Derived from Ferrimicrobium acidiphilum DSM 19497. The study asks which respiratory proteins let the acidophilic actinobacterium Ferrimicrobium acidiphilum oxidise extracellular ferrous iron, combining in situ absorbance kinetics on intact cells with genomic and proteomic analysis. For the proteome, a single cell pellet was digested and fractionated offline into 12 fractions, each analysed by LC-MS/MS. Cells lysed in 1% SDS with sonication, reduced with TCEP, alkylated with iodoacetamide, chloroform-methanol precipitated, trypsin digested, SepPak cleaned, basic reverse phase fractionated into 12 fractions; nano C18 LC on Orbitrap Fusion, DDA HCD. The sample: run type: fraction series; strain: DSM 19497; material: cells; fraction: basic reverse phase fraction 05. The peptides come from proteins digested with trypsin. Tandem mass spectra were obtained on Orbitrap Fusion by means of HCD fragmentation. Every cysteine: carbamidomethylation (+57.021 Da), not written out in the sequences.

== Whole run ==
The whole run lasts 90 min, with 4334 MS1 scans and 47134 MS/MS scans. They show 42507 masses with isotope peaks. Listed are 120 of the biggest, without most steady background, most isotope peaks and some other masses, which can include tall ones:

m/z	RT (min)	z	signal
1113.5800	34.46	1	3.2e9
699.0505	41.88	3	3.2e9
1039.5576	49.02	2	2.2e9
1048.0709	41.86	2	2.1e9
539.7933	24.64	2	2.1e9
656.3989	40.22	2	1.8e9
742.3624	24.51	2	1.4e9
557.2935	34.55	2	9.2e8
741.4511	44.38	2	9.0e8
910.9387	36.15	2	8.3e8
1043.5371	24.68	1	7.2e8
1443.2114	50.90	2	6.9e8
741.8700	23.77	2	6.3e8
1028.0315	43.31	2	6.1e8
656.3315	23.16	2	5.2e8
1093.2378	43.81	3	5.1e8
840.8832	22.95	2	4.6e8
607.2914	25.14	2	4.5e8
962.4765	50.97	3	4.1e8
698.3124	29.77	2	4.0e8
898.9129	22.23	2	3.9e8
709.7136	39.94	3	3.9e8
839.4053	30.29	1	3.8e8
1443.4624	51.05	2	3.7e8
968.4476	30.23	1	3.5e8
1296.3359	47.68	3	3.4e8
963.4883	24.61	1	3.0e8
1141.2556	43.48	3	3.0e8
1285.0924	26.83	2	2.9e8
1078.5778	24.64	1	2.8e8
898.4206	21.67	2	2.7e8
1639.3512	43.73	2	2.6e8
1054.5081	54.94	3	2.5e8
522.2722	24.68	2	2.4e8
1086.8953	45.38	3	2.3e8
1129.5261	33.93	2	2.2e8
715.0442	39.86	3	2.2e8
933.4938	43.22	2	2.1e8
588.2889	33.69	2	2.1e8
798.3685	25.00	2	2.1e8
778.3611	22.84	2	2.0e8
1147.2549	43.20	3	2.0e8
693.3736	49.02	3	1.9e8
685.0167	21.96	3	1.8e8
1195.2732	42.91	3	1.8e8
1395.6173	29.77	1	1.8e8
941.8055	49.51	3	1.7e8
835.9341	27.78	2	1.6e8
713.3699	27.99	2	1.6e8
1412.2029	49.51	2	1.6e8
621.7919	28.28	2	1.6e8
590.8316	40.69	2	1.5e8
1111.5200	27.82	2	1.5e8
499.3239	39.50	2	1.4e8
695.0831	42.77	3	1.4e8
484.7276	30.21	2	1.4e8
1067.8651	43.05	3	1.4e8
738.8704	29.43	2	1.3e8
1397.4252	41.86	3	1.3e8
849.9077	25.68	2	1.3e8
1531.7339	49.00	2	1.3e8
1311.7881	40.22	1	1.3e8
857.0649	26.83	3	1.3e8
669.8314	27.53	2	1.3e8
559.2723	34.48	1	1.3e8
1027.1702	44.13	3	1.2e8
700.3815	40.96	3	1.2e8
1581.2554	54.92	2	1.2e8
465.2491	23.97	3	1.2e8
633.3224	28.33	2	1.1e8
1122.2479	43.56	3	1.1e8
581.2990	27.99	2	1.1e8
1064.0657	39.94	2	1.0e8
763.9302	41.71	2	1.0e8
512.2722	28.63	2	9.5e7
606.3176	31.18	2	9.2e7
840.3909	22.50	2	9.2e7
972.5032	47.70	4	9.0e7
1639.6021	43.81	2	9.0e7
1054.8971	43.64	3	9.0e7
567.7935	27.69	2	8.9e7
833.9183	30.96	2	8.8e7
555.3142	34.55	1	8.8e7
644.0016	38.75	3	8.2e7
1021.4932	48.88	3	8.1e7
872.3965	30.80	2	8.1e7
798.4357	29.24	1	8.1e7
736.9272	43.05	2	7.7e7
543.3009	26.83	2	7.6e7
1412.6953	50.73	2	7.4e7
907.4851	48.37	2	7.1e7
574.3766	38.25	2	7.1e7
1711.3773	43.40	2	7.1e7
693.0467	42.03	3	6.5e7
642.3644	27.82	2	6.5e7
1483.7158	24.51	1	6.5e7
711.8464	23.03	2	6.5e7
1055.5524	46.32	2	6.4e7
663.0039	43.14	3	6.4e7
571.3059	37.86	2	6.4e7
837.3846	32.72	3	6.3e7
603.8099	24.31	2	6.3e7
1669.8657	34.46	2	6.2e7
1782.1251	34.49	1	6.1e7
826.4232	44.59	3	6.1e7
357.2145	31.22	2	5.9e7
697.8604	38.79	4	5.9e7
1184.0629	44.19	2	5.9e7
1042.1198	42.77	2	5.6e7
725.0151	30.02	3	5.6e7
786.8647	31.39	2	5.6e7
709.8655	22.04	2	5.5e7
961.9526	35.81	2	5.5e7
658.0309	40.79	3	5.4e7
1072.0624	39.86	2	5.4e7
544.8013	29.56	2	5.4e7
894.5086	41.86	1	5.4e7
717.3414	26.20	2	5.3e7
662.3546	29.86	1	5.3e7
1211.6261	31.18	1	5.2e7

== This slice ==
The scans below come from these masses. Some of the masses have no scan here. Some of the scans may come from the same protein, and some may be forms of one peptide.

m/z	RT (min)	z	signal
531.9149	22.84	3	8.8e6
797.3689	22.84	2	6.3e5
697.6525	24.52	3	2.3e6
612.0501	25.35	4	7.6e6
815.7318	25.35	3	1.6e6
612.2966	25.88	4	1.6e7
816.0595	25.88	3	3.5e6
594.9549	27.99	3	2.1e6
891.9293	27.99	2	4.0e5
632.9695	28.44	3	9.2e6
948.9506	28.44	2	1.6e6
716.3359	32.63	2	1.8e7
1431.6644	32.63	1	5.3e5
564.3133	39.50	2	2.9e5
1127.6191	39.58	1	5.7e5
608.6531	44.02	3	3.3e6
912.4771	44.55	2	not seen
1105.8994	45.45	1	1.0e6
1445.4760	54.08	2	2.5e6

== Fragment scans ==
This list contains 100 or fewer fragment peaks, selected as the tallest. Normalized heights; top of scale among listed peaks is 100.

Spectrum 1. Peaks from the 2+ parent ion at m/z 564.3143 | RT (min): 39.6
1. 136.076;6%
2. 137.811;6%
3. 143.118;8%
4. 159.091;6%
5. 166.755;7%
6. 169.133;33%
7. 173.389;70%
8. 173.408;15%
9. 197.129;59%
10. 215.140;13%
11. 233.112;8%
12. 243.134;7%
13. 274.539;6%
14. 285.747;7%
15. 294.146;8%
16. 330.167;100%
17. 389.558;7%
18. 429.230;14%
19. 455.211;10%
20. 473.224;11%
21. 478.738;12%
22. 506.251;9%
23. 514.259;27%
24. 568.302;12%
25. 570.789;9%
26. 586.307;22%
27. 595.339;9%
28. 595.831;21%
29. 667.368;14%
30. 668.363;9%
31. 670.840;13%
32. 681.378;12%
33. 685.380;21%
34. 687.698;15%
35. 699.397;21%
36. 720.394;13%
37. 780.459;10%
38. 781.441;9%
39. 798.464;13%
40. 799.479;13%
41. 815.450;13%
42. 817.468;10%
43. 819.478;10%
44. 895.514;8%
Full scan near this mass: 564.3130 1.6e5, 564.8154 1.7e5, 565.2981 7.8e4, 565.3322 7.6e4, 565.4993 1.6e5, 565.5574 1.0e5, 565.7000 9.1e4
Fragment ions: {"y2 +VD": 233.112, "y3 +P": 330.167, "y4 +V": 429.230, "b2 +LE": 243.134, "b4 +ET": 473.224, "b5 +I": 586.307, "b6 +L": 699.397, "b7 +V": 798.464, "b8 +P": 895.514, "b4-H2O": 455.211, "b5-H2O": 568.302, "b6-H2O": 681.378, "b7-H2O": 780.459, "a2": 215.140}
Best hit: LEETILVPVD [high, 99%]

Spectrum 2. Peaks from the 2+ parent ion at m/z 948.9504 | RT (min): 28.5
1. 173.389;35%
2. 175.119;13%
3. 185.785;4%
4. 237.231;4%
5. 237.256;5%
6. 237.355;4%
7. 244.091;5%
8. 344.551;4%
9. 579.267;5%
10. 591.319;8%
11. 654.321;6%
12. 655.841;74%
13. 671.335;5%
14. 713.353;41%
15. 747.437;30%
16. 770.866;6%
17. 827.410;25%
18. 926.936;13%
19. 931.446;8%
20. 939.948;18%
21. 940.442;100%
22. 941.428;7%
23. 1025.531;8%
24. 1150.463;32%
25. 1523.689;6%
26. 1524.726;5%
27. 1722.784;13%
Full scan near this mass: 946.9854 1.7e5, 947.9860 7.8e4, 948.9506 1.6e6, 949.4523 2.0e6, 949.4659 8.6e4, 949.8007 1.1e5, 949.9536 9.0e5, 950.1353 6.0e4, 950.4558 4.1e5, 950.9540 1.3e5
Fragment ions: {"y1 +R": 175.119, "y7": 747.437, "y9 +YD": 1025.531, "y10++ +R": 591.319, "y11++ +E": 655.841, "y12++ +D": 713.353, "y13++ +D": 770.866, "y14++ +I": 827.410, "b2 +NE": 244.091, "b9": 1150.463, "b15": 1722.784, "y13-NH3": 1523.689, "precursor-H2O++": 939.948, "precursor-NH3++": 940.442}
Best hit: NEIDDERYDTATSLVR [high, 99%]

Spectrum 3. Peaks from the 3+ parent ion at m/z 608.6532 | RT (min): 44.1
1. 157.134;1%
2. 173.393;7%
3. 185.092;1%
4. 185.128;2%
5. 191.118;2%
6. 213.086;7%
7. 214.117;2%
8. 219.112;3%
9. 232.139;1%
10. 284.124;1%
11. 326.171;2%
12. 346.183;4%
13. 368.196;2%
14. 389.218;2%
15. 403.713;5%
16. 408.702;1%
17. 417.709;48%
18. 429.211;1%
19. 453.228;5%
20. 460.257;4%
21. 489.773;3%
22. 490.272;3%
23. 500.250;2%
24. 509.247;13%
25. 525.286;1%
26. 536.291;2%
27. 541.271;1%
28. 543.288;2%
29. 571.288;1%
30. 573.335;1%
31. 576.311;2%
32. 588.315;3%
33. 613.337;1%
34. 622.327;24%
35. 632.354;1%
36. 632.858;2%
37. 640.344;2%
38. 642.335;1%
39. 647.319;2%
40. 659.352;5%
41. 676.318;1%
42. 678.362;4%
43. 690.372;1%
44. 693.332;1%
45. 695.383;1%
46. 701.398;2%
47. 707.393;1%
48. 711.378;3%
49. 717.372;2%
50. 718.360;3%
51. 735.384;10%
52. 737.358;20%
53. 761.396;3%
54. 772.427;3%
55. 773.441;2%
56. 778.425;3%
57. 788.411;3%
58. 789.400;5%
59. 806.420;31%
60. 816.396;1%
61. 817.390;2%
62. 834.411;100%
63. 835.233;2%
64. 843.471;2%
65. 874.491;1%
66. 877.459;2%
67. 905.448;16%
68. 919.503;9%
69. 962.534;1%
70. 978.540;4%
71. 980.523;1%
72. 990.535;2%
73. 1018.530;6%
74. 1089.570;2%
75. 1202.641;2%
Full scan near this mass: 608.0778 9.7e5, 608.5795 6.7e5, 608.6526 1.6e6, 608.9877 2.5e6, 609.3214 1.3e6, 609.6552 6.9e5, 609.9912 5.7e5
Fragment ions: {"y2 +GR": 232.139, "y3 +N": 346.183, "y4 +Y": 509.247, "y5 +L": 622.327, "y6 +D": 737.358, "y7 +P": 834.411, "y7++": 417.709, "y8 +A": 905.448, "y8++": 453.228, "y9 +L": 1018.530, "y10 +A": 1089.570, "b2 +FA": 219.112, "b7": 735.384, "b8 +A": 806.420, "b9 +L": 919.503, "b10 +A": 990.535, "y7-H2O": 816.396, "y7-NH3": 817.390, "y7-H2O++": 408.702, "b7-H2O": 717.372, "b7-NH3": 718.360, "b8-H2O": 788.411, "b8-NH3": 789.400, "a2": 191.118, "a8": 778.425, "internal LA-CO": 157.134, "internal PD-CO": 185.092, "internal LA": 185.128, "internal PD": 213.086, "internal APD": 284.124, "internal PDL": 326.171, "internal GFLA": 389.218}
Best hit: FAAQGFLALAPDLYNGR [high, 99%]

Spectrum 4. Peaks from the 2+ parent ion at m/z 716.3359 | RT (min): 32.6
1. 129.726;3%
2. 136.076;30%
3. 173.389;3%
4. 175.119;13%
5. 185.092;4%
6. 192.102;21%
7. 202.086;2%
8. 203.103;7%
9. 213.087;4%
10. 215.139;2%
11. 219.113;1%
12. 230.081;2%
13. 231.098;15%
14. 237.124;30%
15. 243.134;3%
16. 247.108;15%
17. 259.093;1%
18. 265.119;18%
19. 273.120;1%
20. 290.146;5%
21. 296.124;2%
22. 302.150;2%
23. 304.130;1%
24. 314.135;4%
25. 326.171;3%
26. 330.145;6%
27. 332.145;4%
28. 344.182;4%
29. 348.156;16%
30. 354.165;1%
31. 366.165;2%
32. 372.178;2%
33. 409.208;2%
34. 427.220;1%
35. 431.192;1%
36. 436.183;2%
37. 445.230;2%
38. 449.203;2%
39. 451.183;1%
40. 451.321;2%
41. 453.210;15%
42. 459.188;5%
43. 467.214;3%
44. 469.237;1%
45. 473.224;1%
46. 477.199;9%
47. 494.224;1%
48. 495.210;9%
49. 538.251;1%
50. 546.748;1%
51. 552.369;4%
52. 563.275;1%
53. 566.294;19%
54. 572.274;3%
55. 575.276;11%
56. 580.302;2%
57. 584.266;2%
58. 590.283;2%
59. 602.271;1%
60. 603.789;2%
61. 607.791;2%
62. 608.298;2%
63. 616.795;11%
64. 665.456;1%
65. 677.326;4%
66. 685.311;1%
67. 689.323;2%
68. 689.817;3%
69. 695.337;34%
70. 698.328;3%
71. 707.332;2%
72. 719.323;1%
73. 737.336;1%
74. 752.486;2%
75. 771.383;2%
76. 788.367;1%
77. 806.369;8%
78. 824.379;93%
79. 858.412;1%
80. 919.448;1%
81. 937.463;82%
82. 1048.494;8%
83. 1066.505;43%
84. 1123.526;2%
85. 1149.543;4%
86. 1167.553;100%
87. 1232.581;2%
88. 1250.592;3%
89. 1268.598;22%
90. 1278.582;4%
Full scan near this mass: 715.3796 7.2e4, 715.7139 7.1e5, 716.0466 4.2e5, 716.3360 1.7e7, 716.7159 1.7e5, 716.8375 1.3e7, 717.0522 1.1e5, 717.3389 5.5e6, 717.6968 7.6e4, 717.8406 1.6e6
Fragment ions: {"y1 +R": 175.119, "y2 +D": 290.146, "y3 +Y": 453.210, "y4 +L": 566.294, "y5 +E": 695.337, "y6 +E": 824.379, "y7 +I": 937.463, "y7++": 469.237, "y8 +E": 1066.505, "y9 +T": 1167.553, "y10 +T": 1268.598, "b2 +YT": 265.119, "b3 +T": 366.165, "b4 +E": 495.210, "b5 +I": 608.298, "b6 +E": 737.336, "y2-NH3": 273.120, "y3-NH3": 436.183, "y5-H2O": 677.326, "y6-H2O": 806.369, "y7-H2O": 919.448, "y8-H2O": 1048.494, "y9-H2O": 1149.543, "y9-H2O++": 575.276, "y10-H2O": 1250.592, "b2-H2O": 247.108, "b3-H2O": 348.156, "b4-H2O": 477.199, "b5-H2O": 590.283, "b6-H2O": 719.323, "a2": 237.124, "a4": 467.214, "a5": 580.302, "precursor-H2O++": 707.332, "internal TT-H2O": 185.092, "internal TT": 203.103, "internal TE-H2O": 213.087, "internal EI-CO": 215.139, "internal TE": 231.098, "internal EI": 243.134, "internal EE": 259.093, "internal TTE-H2O": 314.135, "internal TEI-H2O": 326.171, "internal TTE": 332.145, "internal TEI": 344.182, "internal EIE-H2O": 354.165, "internal EIE": 372.178, "internal TTEI": 445.230, "internal TEIE": 473.224, "immonium Y": 136.076}
Best hit: YTTEIEELYDR [high, 99%]

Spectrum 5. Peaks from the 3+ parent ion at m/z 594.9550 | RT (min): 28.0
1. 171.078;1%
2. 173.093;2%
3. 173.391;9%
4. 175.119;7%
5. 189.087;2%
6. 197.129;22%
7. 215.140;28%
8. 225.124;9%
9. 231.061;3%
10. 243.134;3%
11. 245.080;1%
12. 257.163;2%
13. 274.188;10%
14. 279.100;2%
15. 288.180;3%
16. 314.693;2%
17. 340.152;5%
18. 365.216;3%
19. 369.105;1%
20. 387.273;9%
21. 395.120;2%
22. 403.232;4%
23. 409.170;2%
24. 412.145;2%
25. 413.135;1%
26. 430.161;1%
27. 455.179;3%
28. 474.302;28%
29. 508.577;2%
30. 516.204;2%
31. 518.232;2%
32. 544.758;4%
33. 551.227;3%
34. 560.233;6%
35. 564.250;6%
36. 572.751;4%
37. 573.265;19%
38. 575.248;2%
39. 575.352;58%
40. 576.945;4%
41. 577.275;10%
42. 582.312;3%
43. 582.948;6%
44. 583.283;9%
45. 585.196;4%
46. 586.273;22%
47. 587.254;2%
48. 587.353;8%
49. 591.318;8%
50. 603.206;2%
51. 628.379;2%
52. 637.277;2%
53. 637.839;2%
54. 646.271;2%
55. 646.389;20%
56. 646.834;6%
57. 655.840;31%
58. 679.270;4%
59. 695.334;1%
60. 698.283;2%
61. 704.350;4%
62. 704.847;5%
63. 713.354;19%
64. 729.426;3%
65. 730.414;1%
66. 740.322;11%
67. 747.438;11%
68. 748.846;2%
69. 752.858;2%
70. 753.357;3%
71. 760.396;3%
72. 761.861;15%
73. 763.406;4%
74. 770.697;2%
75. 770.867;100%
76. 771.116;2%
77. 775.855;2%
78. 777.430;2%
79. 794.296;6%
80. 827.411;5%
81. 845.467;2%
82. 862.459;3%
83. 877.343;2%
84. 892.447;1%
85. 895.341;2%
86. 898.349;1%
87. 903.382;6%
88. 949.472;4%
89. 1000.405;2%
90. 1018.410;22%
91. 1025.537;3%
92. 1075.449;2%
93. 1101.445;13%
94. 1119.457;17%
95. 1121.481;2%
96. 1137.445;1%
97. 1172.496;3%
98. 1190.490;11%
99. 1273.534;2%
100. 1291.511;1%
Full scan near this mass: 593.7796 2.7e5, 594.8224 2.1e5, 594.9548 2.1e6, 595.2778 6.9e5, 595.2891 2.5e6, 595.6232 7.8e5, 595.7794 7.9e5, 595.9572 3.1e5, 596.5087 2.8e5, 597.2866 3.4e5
Compared with scan 2, this peptide measures about 114.04 Da lighter. Shared peaks include that scan's y1, y7, y9, y10++, y11++, y12++, y13++ and y14++.
Fragment ions: {"y1 +R": 175.119, "y2 +V": 274.188, "y3 +L": 387.273, "y4 +S": 474.302, "y5 +T": 575.352, "y5++": 288.180, "y6 +A": 646.389, "y7 +T": 747.438, "y8 +D": 862.459, "y9 +Y": 1025.537, "y10++ +R": 591.318, "y11++ +E": 655.840, "y12++ +D": 713.354, "y13++ +D": 770.867, "y14++ +I": 827.411, "b2 +EI": 243.134, "y2-NH3": 257.163, "y6-H2O": 628.379, "y6-H2O++": 314.693, "y7-H2O": 729.426, "y7-NH3": 730.414, "y7-H2O++": 365.216, "y10-H2O++": 582.312, "y11-H2O++": 646.834, "y12-H2O++": 704.350, "y12-NH3++": 704.847, "y13-H2O++": 761.861, "b2-H2O": 225.124, "b3-H2O": 340.152, "b4-H2O": 455.179, "b6-H2O": 740.322, "b7-H2O": 903.382, "b8-H2O": 1018.410, "b9-H2O": 1119.457, "b9-H2O++": 560.233, "b10-H2O": 1190.490, "b11-H2O++": 646.271, "a2": 215.140, "internal TS-H2O": 171.078, "internal TA": 173.093, "internal TS": 189.087, "internal DD": 231.061, "internal YD": 279.100, "internal DDER": 516.204}
Best hit: EIDDERYDTATSLVR [high, 99%]

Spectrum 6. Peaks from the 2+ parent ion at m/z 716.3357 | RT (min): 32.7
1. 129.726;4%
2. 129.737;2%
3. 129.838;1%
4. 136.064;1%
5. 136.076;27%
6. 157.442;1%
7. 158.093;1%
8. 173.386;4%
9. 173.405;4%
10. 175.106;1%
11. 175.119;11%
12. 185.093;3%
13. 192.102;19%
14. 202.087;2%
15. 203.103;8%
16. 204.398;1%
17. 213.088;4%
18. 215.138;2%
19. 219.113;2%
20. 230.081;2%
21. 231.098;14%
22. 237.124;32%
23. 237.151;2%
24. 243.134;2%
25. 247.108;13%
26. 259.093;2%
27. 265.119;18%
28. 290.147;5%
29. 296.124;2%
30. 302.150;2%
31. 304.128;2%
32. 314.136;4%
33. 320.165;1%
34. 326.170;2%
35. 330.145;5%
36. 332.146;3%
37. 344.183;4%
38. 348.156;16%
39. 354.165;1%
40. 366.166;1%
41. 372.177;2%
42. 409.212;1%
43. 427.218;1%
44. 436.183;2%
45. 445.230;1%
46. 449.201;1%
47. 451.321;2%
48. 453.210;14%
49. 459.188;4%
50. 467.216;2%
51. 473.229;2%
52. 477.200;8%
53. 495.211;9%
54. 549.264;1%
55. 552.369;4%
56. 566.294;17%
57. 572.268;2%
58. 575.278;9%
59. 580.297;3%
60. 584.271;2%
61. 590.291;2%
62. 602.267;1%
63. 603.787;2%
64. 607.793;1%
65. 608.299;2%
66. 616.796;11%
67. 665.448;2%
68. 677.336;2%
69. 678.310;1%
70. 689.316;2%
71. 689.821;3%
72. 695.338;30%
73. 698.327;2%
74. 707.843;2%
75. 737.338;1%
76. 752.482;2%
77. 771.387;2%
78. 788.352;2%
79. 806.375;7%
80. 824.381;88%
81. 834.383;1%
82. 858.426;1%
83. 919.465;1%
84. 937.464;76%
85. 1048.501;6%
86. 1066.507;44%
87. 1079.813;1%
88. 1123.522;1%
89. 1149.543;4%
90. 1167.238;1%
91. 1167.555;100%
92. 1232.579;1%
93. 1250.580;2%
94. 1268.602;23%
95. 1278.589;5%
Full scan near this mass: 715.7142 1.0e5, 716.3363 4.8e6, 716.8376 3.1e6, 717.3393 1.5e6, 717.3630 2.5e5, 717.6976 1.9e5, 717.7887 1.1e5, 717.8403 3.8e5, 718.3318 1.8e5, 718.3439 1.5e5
Same precursor as scan 4 and at about the same time. The peaks in common include that scan's y3, y4, y5, y6, y7, y8, y9 and y10.
Fragment ions: {"y1 +R": 175.119, "y2 +D": 290.147, "y3 +Y": 453.210, "y4 +L": 566.294, "y5 +E": 695.338, "y6 +E": 824.381, "y7 +I": 937.464, "y8 +E": 1066.507, "y9 +T": 1167.555, "y10 +T": 1268.602, "b2 +YT": 265.119, "b3 +T": 366.166, "b4 +E": 495.211, "b5 +I": 608.299, "b6 +E": 737.338, "y1-NH3": 158.093, "y3-NH3": 436.183, "y4-NH3": 549.264, "y5-NH3": 678.310, "y6-H2O": 806.375, "y8-H2O": 1048.501, "y9-H2O": 1149.543, "y9-H2O++": 575.278, "b2-H2O": 247.108, "b3-H2O": 348.156, "b4-H2O": 477.200, "a2": 237.124, "a4": 467.216, "a5": 580.297, "internal TT-H2O": 185.093, "internal TT": 203.103, "internal TE-H2O": 213.088, "internal EI-CO": 215.138, "internal TE": 231.098, "internal EI": 243.134, "internal EE": 259.093, "internal TTE-H2O": 314.136, "internal TEI-H2O": 326.170, "internal TTE": 332.146, "internal TEI": 344.183, "internal EIE-H2O": 354.165, "internal EIE": 372.177, "internal TTEI": 445.230, "immonium Y": 136.076}
Best hit: YTTEIEELYDR [high, 99%]

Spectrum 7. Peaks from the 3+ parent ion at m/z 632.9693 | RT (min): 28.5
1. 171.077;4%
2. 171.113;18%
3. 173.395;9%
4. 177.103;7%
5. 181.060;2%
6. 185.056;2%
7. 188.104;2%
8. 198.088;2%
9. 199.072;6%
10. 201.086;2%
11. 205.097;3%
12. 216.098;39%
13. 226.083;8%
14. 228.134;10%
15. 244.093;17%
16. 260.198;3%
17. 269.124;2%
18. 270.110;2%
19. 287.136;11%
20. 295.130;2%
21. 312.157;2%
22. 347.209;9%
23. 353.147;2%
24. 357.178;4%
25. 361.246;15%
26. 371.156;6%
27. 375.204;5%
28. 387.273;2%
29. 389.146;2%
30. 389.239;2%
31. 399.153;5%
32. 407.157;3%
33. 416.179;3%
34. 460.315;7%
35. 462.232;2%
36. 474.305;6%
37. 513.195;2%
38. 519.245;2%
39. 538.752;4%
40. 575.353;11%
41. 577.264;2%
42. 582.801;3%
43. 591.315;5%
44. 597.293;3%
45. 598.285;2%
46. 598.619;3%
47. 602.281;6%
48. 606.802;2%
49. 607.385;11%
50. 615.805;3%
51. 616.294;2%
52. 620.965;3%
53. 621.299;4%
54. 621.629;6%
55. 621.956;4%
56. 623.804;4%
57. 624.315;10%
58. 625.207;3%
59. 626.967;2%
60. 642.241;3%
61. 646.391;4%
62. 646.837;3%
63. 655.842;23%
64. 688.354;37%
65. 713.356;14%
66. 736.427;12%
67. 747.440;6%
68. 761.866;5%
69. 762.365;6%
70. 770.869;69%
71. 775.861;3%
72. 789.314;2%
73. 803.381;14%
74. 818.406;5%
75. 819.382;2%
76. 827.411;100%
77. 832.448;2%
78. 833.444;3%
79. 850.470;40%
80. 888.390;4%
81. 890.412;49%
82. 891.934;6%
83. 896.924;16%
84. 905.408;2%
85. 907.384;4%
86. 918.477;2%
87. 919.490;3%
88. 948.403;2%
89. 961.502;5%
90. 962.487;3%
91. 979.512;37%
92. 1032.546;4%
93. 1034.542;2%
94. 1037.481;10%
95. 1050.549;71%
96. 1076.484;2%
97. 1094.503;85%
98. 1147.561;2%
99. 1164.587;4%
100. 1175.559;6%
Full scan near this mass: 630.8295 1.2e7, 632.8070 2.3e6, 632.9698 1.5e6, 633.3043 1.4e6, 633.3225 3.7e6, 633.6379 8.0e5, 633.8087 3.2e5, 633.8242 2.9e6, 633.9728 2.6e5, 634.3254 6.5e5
The same neutral mass as scan 2, in a different charge state and at about the same time. Recurring here: that scan's b2, y7, y10++, y11++, y12++, y13++ and y14++.
Fragment ions: {"y3 +LVR": 387.273, "y4 +S": 474.305, "y5 +T": 575.353, "y6 +A": 646.391, "y7 +T": 747.440, "y10++ +RYD": 591.315, "y11++ +E": 655.842, "y12++ +D": 713.356, "y13++ +D": 770.869, "y14++ +I": 827.411, "y15++ +E": 891.934, "b2 +NE": 244.093, "b3 +I": 357.178, "y10-NH3++": 582.801, "y11-H2O++": 646.837, "y13-H2O++": 761.866, "y14-H2O++": 818.406, "b2-H2O": 226.083, "a2": 216.098, "precursor-H2O+++": 626.967, "y13-H2O++ 13C": 762.365}
Best hit: NEIDDERYDTATSLVR [high, 99%]
Probable co-eluting peptide: TNAENEFVTIK (2+), giving y2 260.198, b3 287.136, y3 361.246, b4 416.179, y4 460.315, y5 607.385, y6 736.427, y7 850.470, b8 905.408, y8 979.512, y9 1050.549, y10 1164.587

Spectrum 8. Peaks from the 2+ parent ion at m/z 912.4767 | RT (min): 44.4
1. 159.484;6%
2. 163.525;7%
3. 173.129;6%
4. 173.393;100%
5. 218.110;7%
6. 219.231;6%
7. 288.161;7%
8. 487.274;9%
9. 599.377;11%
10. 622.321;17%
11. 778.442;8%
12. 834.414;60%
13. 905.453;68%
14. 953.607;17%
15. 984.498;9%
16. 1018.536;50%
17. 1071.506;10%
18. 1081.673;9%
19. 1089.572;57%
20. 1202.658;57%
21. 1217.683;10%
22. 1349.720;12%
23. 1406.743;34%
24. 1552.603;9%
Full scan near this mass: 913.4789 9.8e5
The same neutral mass as scan 3, in a different charge state and at about the same time. The peaks in common include scan 3's y7, y8, y9 and y10.
Fragment ions: {"y7": 834.414, "y8 +A": 905.453, "y9 +L": 1018.536, "y10 +A": 1089.572, "y11 +L": 1202.658, "y12 +F": 1349.720, "y13 +G": 1406.743}
Best hit: FAAQGFLALAPDLYNGR [high, 99%]

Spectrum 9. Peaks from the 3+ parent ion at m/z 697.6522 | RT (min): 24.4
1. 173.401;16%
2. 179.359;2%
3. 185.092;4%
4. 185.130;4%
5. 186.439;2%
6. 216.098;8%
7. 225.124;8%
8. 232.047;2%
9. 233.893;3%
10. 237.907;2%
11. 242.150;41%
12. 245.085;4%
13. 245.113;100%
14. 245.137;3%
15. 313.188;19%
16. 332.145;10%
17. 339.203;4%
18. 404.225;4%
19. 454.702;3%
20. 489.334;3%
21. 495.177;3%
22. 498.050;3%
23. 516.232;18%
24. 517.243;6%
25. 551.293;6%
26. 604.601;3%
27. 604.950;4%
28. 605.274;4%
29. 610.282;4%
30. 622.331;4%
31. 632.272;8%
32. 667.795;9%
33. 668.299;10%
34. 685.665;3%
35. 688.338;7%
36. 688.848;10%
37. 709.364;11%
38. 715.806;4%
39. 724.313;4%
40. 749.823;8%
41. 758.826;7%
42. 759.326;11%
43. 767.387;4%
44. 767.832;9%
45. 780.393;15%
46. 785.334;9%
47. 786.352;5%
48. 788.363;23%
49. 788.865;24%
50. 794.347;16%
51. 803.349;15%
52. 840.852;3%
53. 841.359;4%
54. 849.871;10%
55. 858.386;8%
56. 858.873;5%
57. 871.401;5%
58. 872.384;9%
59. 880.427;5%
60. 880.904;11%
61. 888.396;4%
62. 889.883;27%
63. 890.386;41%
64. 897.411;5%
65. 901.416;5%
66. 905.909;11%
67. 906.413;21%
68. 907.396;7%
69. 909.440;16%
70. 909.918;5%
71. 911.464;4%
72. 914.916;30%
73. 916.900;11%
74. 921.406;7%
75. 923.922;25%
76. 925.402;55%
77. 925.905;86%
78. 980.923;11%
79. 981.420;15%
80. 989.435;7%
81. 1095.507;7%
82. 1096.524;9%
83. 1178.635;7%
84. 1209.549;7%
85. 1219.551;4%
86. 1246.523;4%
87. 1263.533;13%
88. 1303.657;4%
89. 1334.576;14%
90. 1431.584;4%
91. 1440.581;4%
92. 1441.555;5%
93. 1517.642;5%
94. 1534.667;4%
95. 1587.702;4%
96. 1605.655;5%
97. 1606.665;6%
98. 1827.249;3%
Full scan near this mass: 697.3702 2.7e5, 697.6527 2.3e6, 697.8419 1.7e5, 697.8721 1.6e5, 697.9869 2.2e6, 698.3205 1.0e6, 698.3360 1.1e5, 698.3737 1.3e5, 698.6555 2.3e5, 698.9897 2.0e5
Fragment ions: {"y2 +PE": 245.113, "y3 +S": 332.145, "y5 +PS": 516.232, "y13": 1440.581, "y15++ +IQ": 841.359, "y16++ +P": 889.883, "y17++ +A": 925.402, "y18++ +Q": 989.435, "b2 +IQ": 242.150, "b3 +A": 313.188, "b14++": 788.363, "b17++ +PSS": 923.922, "y17-NH3++": 916.900, "y18-NH3++": 980.923, "b2-NH3": 225.124, "b16-H2O++": 871.401, "b17-H2O++": 914.916, "internal PIQ": 339.203, "b14++ 13C": 788.865, "y16++ 13C": 890.386, "y17++ 13C": 925.905, "y18-NH3++ 13C": 981.420}
Best hit: IQAPIQGHYAEHDDPSSPE [fairly high, 90%]

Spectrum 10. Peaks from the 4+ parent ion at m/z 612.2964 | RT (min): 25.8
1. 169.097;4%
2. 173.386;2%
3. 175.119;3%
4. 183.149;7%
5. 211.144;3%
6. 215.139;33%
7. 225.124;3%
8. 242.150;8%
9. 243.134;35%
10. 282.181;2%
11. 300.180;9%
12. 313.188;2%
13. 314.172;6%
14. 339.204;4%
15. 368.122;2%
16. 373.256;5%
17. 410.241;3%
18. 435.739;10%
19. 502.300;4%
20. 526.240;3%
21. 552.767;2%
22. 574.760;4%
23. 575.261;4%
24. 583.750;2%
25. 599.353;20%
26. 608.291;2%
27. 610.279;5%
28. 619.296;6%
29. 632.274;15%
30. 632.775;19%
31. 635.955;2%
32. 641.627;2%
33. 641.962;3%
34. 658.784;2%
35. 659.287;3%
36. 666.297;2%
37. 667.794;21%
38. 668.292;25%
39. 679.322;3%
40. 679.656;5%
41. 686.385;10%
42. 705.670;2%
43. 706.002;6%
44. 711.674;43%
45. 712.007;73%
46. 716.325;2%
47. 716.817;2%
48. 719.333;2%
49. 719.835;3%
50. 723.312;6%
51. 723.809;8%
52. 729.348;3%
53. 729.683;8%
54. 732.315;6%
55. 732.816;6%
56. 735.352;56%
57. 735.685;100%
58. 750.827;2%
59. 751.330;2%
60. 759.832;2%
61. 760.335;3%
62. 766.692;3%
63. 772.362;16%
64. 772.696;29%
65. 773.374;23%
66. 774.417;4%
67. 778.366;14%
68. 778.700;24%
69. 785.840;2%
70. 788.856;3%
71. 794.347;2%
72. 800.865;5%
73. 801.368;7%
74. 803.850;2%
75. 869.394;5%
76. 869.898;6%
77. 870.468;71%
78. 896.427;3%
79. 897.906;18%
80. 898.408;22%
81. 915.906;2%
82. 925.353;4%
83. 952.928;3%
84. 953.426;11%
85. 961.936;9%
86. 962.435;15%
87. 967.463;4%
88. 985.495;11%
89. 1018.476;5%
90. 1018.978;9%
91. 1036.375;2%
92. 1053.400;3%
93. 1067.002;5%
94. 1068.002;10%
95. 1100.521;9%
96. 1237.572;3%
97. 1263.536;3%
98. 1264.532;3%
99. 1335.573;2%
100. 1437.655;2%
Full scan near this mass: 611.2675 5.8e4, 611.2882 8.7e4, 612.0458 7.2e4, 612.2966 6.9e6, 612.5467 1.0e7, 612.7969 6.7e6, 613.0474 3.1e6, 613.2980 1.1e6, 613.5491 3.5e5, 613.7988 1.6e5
Fragment ions: {"y1 +R": 175.119, "y3 +VV": 373.256, "y4 +E": 502.300, "y5 +P": 599.353, "y5++": 300.180, "y6 +S": 686.385, "y8 +PS": 870.468, "y8++": 435.739, "y9 +D": 985.495, "y10 +D": 1100.521, "y11 +H": 1237.572, "y11++": 619.296, "y13 +AE": 1437.655, "y13++": 719.333, "y14++ +Y": 800.865, "y15++ +H": 869.394, "y16++ +G": 897.906, "y17++ +Q": 961.936, "y17+++": 641.627, "y18++ +I": 1018.476, "y18+++": 679.322, "y19++ +P": 1067.002, "y19+++": 711.674, "y20+++ +A": 735.352, "y21+++ +Q[Deamidated]": 778.366, "b2 +IQ[Deamidated]": 243.134, "b3 +A": 314.172, "b14++": 788.856, "b14+++": 526.240, "y17-H2O++": 952.928, "y17-NH3++": 953.426, "b2-H2O": 225.124, "b17-NH3++": 915.906, "a2": 215.139, "internal AP": 169.097, "internal PI-CO": 183.149, "internal PI": 211.144, "internal IQ": 242.150, "internal API": 282.181, "internal PIQ": 339.204, "internal HDD": 368.122, "internal APIQ": 410.241, "y17+++ 13C": 641.962, "y18+++ 13C": 679.656, "y19+++ 13C": 712.007, "y13++ 13C": 719.835, "y20+++ 13C": 735.685, "y21+++ 13C": 778.700, "y14++ 13C": 801.368, "y15++ 13C": 869.898, "y16++ 13C": 898.408, "y17++ 13C": 962.435, "y18++ 13C": 1018.978}
Best hit: IQ[Deamidated]APIQGHYAEHDDPSSPEVVR [fairly high, 90%] or IQAPIQ[Deamidated]GHYAEHDDPSSPEVVR [very low, 5%]
These differ only in where the modification sits.

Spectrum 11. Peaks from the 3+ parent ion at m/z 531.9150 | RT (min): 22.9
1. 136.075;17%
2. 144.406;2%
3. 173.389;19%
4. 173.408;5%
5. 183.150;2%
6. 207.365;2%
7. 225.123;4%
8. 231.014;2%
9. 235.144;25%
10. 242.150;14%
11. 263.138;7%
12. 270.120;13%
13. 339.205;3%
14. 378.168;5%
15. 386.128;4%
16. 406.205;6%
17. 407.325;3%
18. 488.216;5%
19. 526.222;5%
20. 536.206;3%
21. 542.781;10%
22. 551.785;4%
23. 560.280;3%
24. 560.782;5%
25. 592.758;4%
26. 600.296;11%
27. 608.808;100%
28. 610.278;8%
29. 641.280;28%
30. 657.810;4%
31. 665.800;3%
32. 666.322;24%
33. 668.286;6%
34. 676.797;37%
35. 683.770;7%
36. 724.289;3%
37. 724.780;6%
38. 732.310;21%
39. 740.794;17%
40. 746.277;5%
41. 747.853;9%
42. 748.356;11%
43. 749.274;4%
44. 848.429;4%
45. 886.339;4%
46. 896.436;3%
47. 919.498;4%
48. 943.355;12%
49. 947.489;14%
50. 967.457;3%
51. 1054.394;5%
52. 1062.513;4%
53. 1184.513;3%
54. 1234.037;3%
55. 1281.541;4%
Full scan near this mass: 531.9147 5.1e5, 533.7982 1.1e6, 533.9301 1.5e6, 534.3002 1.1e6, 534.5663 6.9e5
Relative to scan 9, the neutral mass is about 497.21 Da lighter. Recurring here: that scan's b2. Moved by the same mass, divided by the ion's charge: scan 9's y13 to 943.355 (y8 here), y15++ to 592.758 (y10++ here), y16++ to 641.280 (y11++ here), y17++ to 676.797 (y12++ here).
Fragment ions: {"y3 +HDD": 386.128, "y6 +YAE": 749.274, "y7 +H": 886.339, "y8 +G": 943.355, "y9++ +Q": 536.206, "y10 +I": 1184.513, "y10++": 592.758, "y11 +P": 1281.541, "y11++": 641.280, "y12++ +A": 676.797, "b2 +IQ": 242.150, "y9-NH3": 1054.394, "y12-NH3++": 668.286, "y13-NH3++": 732.310, "b2-NH3": 225.123, "internal PIQ": 339.205, "immonium Y": 136.075}
Best hit: IQAPIQGHYAEHDD [high, 99%]

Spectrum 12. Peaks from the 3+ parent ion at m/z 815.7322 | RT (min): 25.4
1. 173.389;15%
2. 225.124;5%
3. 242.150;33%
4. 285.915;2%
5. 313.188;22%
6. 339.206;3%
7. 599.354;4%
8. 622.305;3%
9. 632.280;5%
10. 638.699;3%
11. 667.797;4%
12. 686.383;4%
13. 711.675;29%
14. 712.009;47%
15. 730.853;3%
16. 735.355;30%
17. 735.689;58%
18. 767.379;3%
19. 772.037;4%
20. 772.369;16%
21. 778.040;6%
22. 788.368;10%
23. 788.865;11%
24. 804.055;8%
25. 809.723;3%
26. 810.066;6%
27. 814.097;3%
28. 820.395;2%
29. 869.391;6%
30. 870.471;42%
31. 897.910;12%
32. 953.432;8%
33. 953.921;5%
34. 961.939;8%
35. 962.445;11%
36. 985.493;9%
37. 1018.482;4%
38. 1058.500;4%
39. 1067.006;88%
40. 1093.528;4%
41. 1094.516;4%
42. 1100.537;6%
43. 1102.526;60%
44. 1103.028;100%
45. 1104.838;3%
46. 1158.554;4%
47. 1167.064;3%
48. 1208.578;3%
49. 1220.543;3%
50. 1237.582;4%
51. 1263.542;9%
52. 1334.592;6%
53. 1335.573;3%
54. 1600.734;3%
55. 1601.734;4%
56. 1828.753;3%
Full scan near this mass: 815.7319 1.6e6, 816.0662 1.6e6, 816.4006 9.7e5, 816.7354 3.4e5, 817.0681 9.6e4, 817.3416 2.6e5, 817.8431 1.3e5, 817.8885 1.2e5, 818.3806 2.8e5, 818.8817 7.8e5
Against scan 10, this peptide measures about 0.98 Da lighter. Recurring here: that scan's y11, y15++, y16++, y17++, y18++, y19++, y19+++ and y20+++. Shifted by that mass, divided by the ion's charge: scan 10's b2 to 242.150, b3 to 313.188, b14++ to 788.368, y21+++ to 778.040.
Fragment ions: {"y5": 599.354, "y6 +S": 686.383, "y8 +PS": 870.471, "y9 +D": 985.493, "y11 +HD": 1237.582, "y14 +YAE": 1600.734, "y15++ +H": 869.391, "y16++ +G": 897.910, "y17++ +Q": 961.939, "y18++ +I": 1018.482, "y19++ +P": 1067.006, "y19+++": 711.675, "y20++ +A": 1102.526, "y20+++": 735.355, "y21+++ +Q": 778.040, "b2 +IQ": 242.150, "b3 +A": 313.188, "b13++": 730.853, "b14++ +D": 788.368, "y17-NH3++": 953.432, "y19-NH3++": 1058.500, "y20-H2O++": 1093.528, "b2-NH3": 225.124, "precursor-NH3+++": 810.066, "internal PIQ": 339.206, "y19+++ 13C": 712.009, "y20+++ 13C": 735.689, "b14++ 13C": 788.865, "y17++ 13C": 962.445, "y20++ 13C": 1103.028, "y14 13C": 1601.734}
Best hit: IQAPIQGHYAEHDDPSSPEVVR [high, 99%]

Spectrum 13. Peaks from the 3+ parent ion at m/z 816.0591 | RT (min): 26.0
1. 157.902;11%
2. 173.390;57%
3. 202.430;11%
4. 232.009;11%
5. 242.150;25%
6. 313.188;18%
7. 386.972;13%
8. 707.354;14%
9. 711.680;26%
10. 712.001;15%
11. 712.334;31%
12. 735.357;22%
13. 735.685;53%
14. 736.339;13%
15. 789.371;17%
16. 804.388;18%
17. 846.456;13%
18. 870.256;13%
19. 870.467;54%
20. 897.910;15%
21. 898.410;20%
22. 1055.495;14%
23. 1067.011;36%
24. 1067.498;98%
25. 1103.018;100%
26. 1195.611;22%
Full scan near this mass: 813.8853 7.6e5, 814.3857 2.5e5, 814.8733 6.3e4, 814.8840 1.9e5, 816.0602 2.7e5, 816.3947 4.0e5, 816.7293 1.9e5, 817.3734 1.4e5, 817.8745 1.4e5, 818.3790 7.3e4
Relative to scan 12, this peptide measures about 0.98 Da heavier. Shared peaks include scan 12's b2, b3, y8 and y16++. Shifted by that mass, divided by the ion's charge: that scan's y19++ to 1067.498, y19+++ to 712.001, y20++ to 1103.018, y20+++ to 735.685.
Fragment ions: {"y8": 870.467, "y16++": 897.910, "y19++ +PIQ[Deamidated]": 1067.498, "y19+++": 712.001, "y20++ +A": 1103.018, "y20+++": 735.685, "b2 +IQ": 242.150, "b3 +A": 313.188, "b8": 846.456, "y19+++ 13C": 712.334, "y16++ 13C": 898.410}
Best hit: IQAPIQ[Deamidated]GHYAEHDDPSSPEVVR [low, 55%]

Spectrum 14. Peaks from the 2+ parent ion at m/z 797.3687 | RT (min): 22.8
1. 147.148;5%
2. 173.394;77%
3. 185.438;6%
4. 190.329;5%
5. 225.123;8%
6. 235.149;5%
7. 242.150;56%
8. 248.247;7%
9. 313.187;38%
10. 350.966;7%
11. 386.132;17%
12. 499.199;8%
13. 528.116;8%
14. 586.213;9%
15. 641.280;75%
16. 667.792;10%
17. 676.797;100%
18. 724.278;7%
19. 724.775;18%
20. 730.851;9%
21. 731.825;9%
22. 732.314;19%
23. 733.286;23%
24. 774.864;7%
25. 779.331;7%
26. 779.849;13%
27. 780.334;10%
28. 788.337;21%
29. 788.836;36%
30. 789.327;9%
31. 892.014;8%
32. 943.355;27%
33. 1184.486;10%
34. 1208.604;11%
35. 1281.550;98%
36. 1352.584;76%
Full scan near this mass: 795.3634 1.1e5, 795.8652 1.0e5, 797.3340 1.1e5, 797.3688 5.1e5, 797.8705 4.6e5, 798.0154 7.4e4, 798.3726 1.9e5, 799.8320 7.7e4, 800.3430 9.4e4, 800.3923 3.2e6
The same neutral mass as scan 11, at another charge and at about the same time. Recurring here: that scan's b2, y3, y8, y11, y11++ and y12++.
Fragment ions: {"y3 +HDD": 386.132, "y5 +AE": 586.213, "y8 +GHY": 943.355, "y10 +IQ": 1184.486, "y11 +P": 1281.550, "y11++": 641.280, "y12 +A": 1352.584, "y12++": 676.797, "b2 +IQ": 242.150, "b3 +A": 313.187, "b11": 1208.604, "b13++ +HD": 730.851, "y12-H2O++": 667.792, "y13-H2O++": 731.825, "y13-NH3++": 732.314, "b2-NH3": 225.123}
Best hit: IQAPIQGHYAEHDD [high, 99%]

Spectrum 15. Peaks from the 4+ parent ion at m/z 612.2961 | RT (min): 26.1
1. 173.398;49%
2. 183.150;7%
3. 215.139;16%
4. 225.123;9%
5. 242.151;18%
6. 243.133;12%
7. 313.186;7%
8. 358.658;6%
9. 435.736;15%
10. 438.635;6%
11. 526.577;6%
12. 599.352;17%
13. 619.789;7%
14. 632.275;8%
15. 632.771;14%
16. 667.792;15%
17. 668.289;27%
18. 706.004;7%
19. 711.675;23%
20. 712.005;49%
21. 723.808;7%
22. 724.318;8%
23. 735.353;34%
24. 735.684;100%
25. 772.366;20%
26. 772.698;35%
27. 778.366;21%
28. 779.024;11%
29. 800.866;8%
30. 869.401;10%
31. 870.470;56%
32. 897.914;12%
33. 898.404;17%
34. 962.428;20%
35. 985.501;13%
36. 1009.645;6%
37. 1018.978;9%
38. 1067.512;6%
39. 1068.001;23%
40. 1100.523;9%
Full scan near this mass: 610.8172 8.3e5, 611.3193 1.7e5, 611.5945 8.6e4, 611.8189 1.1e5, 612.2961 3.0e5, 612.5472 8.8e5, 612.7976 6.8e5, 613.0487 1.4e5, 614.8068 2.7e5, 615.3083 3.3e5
The same precursor as scan 10 and at about the same time. A modification may sit on another residue here, which would move the fragments between the two sites. The peaks in common include that scan's y8, y8++, y9, y10, y14++, y15++, y16++ and y21+++.
Fragment ions: {"y5": 599.352, "y8 +PSS": 870.470, "y8++": 435.736, "y9 +D": 985.501, "y10 +D": 1100.523, "y14++": 800.866, "y15++ +H": 869.401, "y16++ +G": 897.914, "y17++ +Q[Deamidated]": 962.428, "y18++ +I": 1018.978, "y19++ +P": 1067.512, "y19+++": 712.005, "y20+++ +A": 735.684, "y21+++ +Q": 778.366, "b2 +IQ": 242.151, "b3 +A": 313.186, "b2-NH3": 225.123, "internal IQ[Deamidated]-CO": 215.139, "internal IQ[Deamidated]": 243.133}
Best hit: IQAPIQ[Deamidated]GHYAEHDDPSSPEVVR [fairly high, 95%]

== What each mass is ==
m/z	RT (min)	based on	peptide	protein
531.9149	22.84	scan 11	IQAPIQGHYAEHDD	clcD1
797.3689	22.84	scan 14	IQAPIQGHYAEHDD	clcD1
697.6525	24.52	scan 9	IQAPIQGHYAEHDDPSSPE	clcD1
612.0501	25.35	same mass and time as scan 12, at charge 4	IQAPIQGHYAEHDDPSSPEVVR	clcD1
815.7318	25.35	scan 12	IQAPIQGHYAEHDDPSSPEVVR	clcD1
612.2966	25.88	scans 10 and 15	IQAPIQ[Deamidated]GHYAEHDDPSSPEVVR	clcD1
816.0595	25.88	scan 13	IQAPIQ[Deamidated]GHYAEHDDPSSPEVVR (uncertain)	clcD1, if the peptide is right
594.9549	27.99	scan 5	EIDDERYDTATSLVR	fadB22
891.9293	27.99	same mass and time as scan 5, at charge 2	EIDDERYDTATSLVR	fadB22
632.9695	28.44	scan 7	NEIDDERYDTATSLVR	fadB22
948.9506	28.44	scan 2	NEIDDERYDTATSLVR	fadB22
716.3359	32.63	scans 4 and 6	YTTEIEELYDR	fadB22
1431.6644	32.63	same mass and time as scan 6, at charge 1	YTTEIEELYDR	fadB22
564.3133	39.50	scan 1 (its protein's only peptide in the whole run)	LEETILVPVD	atpG (rests on one peptide)
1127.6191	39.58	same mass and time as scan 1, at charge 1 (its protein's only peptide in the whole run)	LEETILVPVD	atpG (rests on one peptide)
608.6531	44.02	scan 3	FAAQGFLALAPDLYNGR	clcD1
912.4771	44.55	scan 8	FAAQGFLALAPDLYNGR	clcD1
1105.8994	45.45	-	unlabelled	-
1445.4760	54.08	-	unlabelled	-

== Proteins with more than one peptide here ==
- Scans 2, 4, 5, 6 and 7: 3 peptides of 3-hydroxybutyryl-CoA dehydrogenase (fadB22, A0A0D8FUY7). These scans cover residues 72-98 of its 298 residues.
- Scans 3, 8, 9, 10, 11, 12, 14 and 15: 4 peptides of Carboxymethylenebutenolidase (clcD1, A0A0D8FWP9). These scans cover residues 49-65 and 150-171 of its 227 residues. Scan 13 may belong here too.